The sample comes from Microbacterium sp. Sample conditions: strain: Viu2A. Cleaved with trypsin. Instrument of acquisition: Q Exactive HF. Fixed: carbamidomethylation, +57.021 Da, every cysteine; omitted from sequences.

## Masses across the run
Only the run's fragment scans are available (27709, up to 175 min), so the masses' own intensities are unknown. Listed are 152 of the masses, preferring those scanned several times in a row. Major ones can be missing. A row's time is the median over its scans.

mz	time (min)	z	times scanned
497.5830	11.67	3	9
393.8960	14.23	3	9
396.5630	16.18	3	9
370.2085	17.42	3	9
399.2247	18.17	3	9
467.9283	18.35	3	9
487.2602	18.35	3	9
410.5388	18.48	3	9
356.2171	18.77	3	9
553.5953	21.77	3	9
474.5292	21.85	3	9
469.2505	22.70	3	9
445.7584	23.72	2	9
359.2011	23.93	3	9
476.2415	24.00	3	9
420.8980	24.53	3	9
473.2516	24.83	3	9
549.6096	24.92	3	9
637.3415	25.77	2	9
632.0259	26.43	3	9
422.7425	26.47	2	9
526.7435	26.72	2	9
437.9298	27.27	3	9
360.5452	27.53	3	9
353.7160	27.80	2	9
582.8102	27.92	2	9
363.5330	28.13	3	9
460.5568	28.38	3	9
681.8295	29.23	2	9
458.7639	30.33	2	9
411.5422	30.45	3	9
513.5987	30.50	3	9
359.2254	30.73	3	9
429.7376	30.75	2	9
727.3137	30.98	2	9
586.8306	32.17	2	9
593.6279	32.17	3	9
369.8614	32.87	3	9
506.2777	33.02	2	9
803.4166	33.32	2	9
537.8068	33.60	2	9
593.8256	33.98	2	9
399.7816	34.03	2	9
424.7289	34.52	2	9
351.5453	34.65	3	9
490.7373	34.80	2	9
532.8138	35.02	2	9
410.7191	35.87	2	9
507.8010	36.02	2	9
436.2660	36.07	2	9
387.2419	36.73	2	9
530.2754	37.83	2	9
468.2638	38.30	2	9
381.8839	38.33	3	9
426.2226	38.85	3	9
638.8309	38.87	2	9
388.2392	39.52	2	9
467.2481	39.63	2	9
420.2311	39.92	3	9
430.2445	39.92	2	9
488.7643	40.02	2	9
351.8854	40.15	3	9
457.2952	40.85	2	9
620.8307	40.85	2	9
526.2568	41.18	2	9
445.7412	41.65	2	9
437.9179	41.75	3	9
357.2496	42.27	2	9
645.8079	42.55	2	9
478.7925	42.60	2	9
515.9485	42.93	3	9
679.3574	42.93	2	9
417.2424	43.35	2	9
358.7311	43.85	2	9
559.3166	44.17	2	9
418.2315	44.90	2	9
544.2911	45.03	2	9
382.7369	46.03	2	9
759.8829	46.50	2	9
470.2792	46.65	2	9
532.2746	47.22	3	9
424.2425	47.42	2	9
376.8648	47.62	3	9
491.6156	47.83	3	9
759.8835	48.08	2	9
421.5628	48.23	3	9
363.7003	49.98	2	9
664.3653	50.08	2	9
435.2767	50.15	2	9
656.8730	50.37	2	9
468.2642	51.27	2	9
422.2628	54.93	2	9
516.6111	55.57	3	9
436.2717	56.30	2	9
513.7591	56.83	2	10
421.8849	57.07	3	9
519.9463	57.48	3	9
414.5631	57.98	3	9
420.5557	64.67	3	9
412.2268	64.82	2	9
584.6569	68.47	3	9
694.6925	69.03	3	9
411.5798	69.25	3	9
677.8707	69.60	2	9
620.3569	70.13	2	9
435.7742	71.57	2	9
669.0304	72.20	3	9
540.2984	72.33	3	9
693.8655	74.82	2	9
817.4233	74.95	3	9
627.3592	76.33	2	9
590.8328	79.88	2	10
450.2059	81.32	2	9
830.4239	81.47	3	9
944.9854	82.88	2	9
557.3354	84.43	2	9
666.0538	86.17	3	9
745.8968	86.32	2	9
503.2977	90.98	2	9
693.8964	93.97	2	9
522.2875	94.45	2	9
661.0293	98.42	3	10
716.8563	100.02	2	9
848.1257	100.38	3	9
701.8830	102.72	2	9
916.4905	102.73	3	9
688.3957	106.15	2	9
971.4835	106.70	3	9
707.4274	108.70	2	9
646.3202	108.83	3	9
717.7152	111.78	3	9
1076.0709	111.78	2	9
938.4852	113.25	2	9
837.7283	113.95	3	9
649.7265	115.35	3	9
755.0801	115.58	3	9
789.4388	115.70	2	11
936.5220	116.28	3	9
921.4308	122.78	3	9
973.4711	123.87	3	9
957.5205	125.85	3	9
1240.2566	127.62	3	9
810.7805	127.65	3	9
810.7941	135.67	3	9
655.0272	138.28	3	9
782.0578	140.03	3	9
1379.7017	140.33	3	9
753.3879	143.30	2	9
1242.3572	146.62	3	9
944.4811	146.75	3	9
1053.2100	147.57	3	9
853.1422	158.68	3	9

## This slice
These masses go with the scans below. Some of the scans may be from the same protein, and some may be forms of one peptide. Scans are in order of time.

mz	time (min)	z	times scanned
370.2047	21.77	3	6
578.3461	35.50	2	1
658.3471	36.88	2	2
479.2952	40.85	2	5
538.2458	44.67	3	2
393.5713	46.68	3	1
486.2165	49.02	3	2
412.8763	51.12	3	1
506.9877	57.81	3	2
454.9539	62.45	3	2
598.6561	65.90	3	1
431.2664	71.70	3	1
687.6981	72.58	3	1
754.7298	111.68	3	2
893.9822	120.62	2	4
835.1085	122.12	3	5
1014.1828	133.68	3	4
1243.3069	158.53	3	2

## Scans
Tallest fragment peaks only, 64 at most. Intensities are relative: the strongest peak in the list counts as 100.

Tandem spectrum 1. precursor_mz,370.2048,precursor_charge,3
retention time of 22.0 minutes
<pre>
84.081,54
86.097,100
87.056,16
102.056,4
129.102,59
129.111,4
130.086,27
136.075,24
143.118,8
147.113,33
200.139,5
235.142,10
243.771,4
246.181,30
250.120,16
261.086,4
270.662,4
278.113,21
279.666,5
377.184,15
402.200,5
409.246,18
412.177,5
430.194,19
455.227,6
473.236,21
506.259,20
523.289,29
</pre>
Match: AKESGLNYVK (near certain, 99%)
From: Succinate--CoA ligase [ADP-forming] subunit beta (sucC, A0AAD3X1V0, Microbacterium maritypicum)
Interpreted peaks:
ion	m/z
y1	147.113
y2	246.181
y3	409.246
y4	523.289
b2	200.139
b5	473.236
y1-H2O	129.102
y1-NH3	130.086
y4-NH3	506.259
b5-H2O	455.227
int. NY-CO	250.120
int. NY	278.113
int. NYV	377.184
int. KESG	402.200
imm. K-NH3	84.081
imm. L/I	86.097
imm. N	87.056
imm. E	102.056
imm. Y	136.075

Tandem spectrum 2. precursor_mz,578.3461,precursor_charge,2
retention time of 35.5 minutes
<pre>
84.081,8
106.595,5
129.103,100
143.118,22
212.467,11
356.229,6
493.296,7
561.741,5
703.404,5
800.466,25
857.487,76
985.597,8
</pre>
Match: GLKGPQITVSR (very likely, 90%)
From: Transcription termination/antitermination protein NusA (nusA, A0A4Y4B6R1, Microbacterium maritypicum)
Interpreted peaks:
ion	m/z
y6	703.404
y7	800.466
y8	857.487
y9	985.597
y9²⁺	493.296
b4	356.229
a2	143.118
imm. K-NH3	84.081

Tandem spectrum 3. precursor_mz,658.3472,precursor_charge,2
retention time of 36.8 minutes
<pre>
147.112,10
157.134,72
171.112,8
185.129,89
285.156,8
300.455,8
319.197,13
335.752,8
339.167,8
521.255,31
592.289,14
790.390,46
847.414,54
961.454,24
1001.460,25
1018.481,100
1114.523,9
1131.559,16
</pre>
Match: LAIGNGPTASDTAK (near certain, 99%)
From: ATP-binding protein (MLI01_01390, A0A4Y4B4Z1, Microbacterium maritypicum)
Interpreted peaks:
ion	m/z
y1	147.112
y3	319.197
y5	521.255
y6	592.289
y8	790.390
y9	847.414
y10	961.454
y11	1018.481
y12	1131.559
b2	185.129
y12-NH3	1114.523
a2	157.134
int. IG	171.112
int. IGN	285.156

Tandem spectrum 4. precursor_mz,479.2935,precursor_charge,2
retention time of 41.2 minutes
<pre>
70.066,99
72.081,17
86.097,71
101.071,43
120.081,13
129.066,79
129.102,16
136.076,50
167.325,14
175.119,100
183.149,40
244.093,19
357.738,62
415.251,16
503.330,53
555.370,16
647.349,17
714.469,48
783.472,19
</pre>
Match: no peptide assigned

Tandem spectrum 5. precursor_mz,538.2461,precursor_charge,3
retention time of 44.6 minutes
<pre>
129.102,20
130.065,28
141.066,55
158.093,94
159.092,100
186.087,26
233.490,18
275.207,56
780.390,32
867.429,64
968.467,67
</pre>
Match: NADGTWTSGADFDKK (very likely, 90%)
From: ATP-binding protein (MLI01_01390, A0A4Y4B4Z1, Microbacterium maritypicum)
Interpreted peaks:
ion	m/z
y2	275.207
y7	780.390
y8	867.429
y9	968.467
b2	186.087
y1-H2O	129.102
a2	158.093
imm. W	159.092

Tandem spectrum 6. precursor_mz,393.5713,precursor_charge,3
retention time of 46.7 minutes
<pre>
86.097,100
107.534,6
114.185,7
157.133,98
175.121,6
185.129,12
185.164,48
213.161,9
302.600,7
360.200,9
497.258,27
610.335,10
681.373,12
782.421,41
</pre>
Match: AILVTAIHNAR (near certain, 99%)
From: ATP phosphoribosyltransferase (hisG, A0AAJ5VED9, Microbacterium maritypicum)
Interpreted peaks:
ion	m/z
y1	175.121
y3	360.200
y4	497.258
y5	610.335
y6	681.373
y7	782.421
b2	185.129
a2	157.133
int. LV-CO	185.164
int. LV	213.161
imm. L/I	86.097

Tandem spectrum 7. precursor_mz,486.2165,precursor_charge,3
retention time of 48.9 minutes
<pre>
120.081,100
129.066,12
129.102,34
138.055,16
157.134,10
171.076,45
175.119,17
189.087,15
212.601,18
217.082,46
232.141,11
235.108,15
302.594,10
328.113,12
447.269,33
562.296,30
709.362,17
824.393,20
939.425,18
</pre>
Match: TDFGPDDFDSKGR (near certain, 99%)
From: Exodeoxyribonuclease III (F6W70_15105, A0AAD3ZYR8, Microbacterium maritypicum)
Interpreted peaks:
ion	m/z
y1	175.119
y2	232.141
y4	447.269
y5	562.296
y6	709.362
y7	824.393
y8	939.425
b2	217.082
a2	189.087
int. PDD	328.113
imm. F	120.081

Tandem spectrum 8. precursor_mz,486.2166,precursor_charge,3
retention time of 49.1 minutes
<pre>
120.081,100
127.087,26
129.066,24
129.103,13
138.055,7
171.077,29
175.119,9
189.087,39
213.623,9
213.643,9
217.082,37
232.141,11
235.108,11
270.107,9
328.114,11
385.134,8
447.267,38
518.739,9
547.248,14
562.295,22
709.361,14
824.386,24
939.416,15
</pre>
Same precursor as scan 7 and at about the same time. Recurring here: scan 7's b2, y1, y2, y4, y5, y6, y7 and y8.
Match: TDFGPDDFDSKGR (near certain, 99%)
From: Exodeoxyribonuclease III (F6W70_15105, A0AAD3ZYR8, Microbacterium maritypicum)
Interpreted peaks:
ion	m/z
y1	175.119
y2	232.141
y4	447.267
y5	562.295
y6	709.361
y7	824.386
y8	939.416
y9²⁺	518.739
y10²⁺	547.248
b2	217.082
a2	189.087
int. GPD	270.107
int. PDD	328.114
int. GPDD	385.134
imm. F	120.081

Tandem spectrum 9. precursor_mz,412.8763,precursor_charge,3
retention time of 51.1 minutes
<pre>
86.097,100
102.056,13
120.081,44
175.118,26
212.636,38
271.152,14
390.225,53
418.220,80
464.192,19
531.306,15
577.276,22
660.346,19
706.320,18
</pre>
Match: RNFIELCER (near certain, 99%)
From: Valine--tRNA ligase (valS, A0AAD3X5E4, Microbacterium maritypicum)
Interpreted peaks:
ion	m/z
y1	175.118
y3	464.192
y4	577.276
y5	706.320
b2	271.152
b3	418.220
b4	531.306
b5	660.346
a3	390.225
imm. L/I	86.097
imm. E	102.056
imm. F	120.081

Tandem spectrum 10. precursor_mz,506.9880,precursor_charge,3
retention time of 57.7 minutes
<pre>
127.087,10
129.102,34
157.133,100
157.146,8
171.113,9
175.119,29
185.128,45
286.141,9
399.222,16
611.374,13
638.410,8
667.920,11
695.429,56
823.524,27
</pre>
Match: AILGLDIKGHVVKR (very likely, 90%)
From: Succinate--CoA ligase [ADP-forming] subunit beta (sucC, A0AAD3X1V0, Microbacterium maritypicum)
Interpreted peaks:
ion	m/z
y1	175.119
y5	638.410
y6	695.429
y7	823.524
y11²⁺	611.374
y12²⁺	667.920
b2	185.128
a2	157.133
int. LG	171.113
int. GLD	286.141
int. LGLD	399.222

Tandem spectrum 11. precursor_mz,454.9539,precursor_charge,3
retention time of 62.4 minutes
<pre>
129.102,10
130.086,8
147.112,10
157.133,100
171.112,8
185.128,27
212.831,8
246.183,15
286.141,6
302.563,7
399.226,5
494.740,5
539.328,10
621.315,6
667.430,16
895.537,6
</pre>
Relative to scan 10, the neutral mass is about 156.10 Da lighter. Recurring here: that scan's b2. Shifted by that mass: that scan's y6 to 539.328 (y5 here), y7 to 667.430 (y6 here).
Match: AILGLDIKGHVVK (near certain, 99%)
From: Succinate--CoA ligase [ADP-forming] subunit beta (sucC, A0AAD3X1V0, Microbacterium maritypicum)
Interpreted peaks:
ion	m/z
y1	147.112
y2	246.183
y5	539.328
y6	667.430
y8	895.537
b2	185.128
y1-H2O	129.102
y1-NH3	130.086
a2	157.133
int. LG	171.112
int. GLD	286.141
int. LGLD	399.226

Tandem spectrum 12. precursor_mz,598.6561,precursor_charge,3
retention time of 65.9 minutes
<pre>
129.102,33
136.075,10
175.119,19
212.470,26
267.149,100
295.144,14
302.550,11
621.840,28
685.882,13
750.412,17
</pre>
Match: FFEKGDRPLEIVSTR (very likely, 90%)
From: Valine--tRNA ligase (valS, A0AAD3X5E4, Microbacterium maritypicum)
Interpreted peaks:
ion	m/z
y1	175.119
y11²⁺	621.840
y13²⁺	750.412
b2	295.144
a2	267.149

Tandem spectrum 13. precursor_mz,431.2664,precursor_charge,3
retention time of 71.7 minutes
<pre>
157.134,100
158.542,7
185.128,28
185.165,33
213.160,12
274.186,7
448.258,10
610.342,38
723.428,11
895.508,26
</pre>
Compared with scan 6, the neutral mass is about 113.09 Da heavier. Recurring here: that scan's b2. Moved by the same mass: scan 6's y4 to 610.342 (y5 here), y5 to 723.428 (y6 here), y7 to 895.508 (y8 here).
Match: AILVTAIHNARL (very likely, 90%)
From: ATP phosphoribosyltransferase (hisG, A0AAJ5VED9, Microbacterium maritypicum)
Interpreted peaks:
ion	m/z
y5	610.342
y6	723.428
y8	895.508
y8²⁺	448.258
b2	185.128
a2	157.134
int. LV-CO	185.165
int. LV	213.160

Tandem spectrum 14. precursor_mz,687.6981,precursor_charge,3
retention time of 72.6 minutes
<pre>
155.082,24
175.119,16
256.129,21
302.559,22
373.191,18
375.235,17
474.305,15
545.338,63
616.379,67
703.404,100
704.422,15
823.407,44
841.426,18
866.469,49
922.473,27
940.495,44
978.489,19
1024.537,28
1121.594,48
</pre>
Match: VSAPHTFTVPGTYSAAVTVR (near certain, 99%)
From: ATP-binding protein (MLI01_01390, A0A4Y4B4Z1, Microbacterium maritypicum)
Interpreted peaks:
ion	m/z
y1	175.119
y3	375.235
y4	474.305
y5	545.338
y6	616.379
y7	703.404
y8	866.469
y10	1024.537
y11	1121.594
b8	841.426
b9	940.495
b8-H2O	823.407
b9-H2O	922.473
int. PG	155.082
int. SAP	256.129

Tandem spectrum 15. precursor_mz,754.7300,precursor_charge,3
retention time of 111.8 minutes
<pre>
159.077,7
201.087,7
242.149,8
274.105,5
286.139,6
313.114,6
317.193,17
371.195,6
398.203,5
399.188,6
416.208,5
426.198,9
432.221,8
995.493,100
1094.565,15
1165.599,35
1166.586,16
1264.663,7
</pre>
Match: GTGDLLAELQVAVPTHLDDAAR (very likely, 90%)
From: DnaJ domain-containing protein (NMQ05_16870, A0ACD4B5J1, Microbacterium maritypicum)
Interpreted peaks:
ion	m/z
y3	317.193
y4	432.221
y9	995.493
y10	1094.565
y11	1165.599
y12	1264.663
b2	159.077
b4-H2O	313.114
b5-H2O	426.198
int. AE	201.087
int. LQ	242.149
int. TGD	274.105
int. GDL	286.139
int. ELQ	371.195

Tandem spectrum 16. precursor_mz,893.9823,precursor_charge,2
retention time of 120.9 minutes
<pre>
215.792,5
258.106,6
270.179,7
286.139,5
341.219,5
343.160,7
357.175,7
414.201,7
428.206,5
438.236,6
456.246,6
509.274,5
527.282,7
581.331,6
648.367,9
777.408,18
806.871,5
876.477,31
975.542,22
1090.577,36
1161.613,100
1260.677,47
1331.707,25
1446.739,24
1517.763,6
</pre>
Match: LGVADAVADVVETGTTLR (near certain, 99%)
From: ATP phosphoribosyltransferase (hisG, A0AAJ5VED9, Microbacterium maritypicum)
Interpreted peaks:
ion	m/z
y6	648.367
y7	777.408
y8	876.477
y9	975.542
y10	1090.577
y11	1161.613
y12	1260.677
y13	1331.707
y14	1446.739
y15	1517.763
b3	270.179
b4	341.219
b5	456.246
b6	527.282
b5-H2O	438.236
b6-H2O	509.274
int. ADA	258.106
int. VAD	286.139
int. GVAD	343.160
int. VADA	357.175

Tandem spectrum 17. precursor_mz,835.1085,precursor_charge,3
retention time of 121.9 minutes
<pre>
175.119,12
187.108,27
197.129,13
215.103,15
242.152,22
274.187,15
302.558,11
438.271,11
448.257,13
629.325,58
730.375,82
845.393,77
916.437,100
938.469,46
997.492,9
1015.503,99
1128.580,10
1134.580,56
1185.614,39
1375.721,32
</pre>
Match: DVFEKYGVPVLAGIVADTPEEVR (near certain, 99%)
From: Succinate--CoA ligase [ADP-forming] subunit beta (sucC, A0AAD3X1V0, Microbacterium maritypicum)
Interpreted peaks:
ion	m/z
y1	175.119
y2	274.187
y5	629.325
y6	730.375
y7	845.393
y8	916.437
y9	1015.503
y10	1128.580
y11	1185.614
b2	215.103
b8	938.469
b10	1134.580
b13	1375.721
y9-H2O	997.492
a2	187.108
int. VP	197.129
int. LAG	242.152
int. PVLAG	438.271
int. KYGV	448.257

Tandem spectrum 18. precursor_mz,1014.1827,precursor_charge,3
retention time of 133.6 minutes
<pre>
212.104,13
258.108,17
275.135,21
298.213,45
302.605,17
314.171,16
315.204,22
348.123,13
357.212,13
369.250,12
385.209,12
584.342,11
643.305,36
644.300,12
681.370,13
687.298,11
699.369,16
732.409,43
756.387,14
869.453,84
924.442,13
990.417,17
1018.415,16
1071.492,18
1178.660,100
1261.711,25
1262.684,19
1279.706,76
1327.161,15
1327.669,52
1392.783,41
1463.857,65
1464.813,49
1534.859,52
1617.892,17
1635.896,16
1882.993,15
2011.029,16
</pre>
Match: AILAEYAHPLVTLAATMDEGADKAAELANA (very likely, 90%)
From: Succinate--CoA ligase [ADP-forming] subunit beta (sucC, A0AAD3X1V0, Microbacterium maritypicum)
Interpreted peaks:
ion	m/z
y3	275.135
b3	298.213
b4	369.250
b8	869.453
b11	1178.660
b12	1279.706
b13	1392.783
b14²⁺	732.409
b15	1534.859
b16	1635.896
b19	2011.029
b26²⁺	1327.161
y3-NH3	258.108
y8-H2O²⁺	385.209
b12-H2O	1261.711
b16-H2O	1617.892
int. LAE	314.171
int. TMD	348.123
int. TLAA	357.212

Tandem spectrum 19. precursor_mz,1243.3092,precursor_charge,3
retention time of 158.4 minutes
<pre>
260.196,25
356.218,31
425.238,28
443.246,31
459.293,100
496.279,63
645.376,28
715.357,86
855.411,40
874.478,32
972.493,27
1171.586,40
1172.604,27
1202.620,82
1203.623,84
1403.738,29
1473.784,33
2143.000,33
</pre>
Match: no reliable match

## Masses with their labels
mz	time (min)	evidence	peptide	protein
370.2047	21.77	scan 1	AKESGLNYVK	sucC
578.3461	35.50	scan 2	GLKGPQITVSR	nusA
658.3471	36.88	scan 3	LAIGNGPTASDTAK	ATP-binding protein (A0A4Y4B4Z1)
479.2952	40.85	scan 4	no label	-
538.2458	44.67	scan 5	NADGTWTSGADFDKK	ATP-binding protein (A0A4Y4B4Z1)
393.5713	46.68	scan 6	AILVTAIHNAR	hisG
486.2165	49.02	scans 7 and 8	TDFGPDDFDSKGR	Exodeoxyribonuclease III (A0AAD3ZYR8)
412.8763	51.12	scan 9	RNFIELCER	valS
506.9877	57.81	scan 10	AILGLDIKGHVVKR	sucC
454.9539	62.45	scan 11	AILGLDIKGHVVK	sucC
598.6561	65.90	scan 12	FFEKGDRPLEIVSTR	valS
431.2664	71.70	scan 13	AILVTAIHNARL	hisG
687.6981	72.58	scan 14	VSAPHTFTVPGTYSAAVTVR	ATP-binding protein (A0A4Y4B4Z1)
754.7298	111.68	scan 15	GTGDLLAELQVAVPTHLDDAAR	DnaJ domain-containing protein (A0ACD4B5J1)
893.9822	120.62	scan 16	LGVADAVADVVETGTTLR	hisG
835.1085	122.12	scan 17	DVFEKYGVPVLAGIVADTPEEVR	sucC
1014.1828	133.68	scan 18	AILAEYAHPLVTLAATMDEGADKAAELANA	sucC
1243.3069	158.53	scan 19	no label	-

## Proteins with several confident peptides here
- Scans 1, 10, 11, 17 and 18: 5 peptides of Succinate--CoA ligase [ADP-forming] subunit beta (sucC, A0AAD3X1V0, Microbacterium maritypicum). These scans cover residues 10-32, 74-87, 238-247 and 359-388 of its 388 residues.
- Scans 3, 5 and 14: 3 peptides of ATP-binding protein (MLI01_01390, A0A4Y4B4Z1, Microbacterium maritypicum). These scans cover residues 226-239, 915-929 and 1354-1373 of its 2008 residues.
- Scans 6, 13 and 16: 3 peptides of ATP phosphoribosyltransferase (hisG, A0AAJ5VED9, Microbacterium maritypicum). These scans cover residues 147-164 and 269-280 of its 280 residues.
- Scans 9 and 12: 2 peptides of Valine--tRNA ligase (valS, A0AAD3X5E4, Microbacterium maritypicum). These scans cover residues 146-154 and 400-414 of its 871 residues.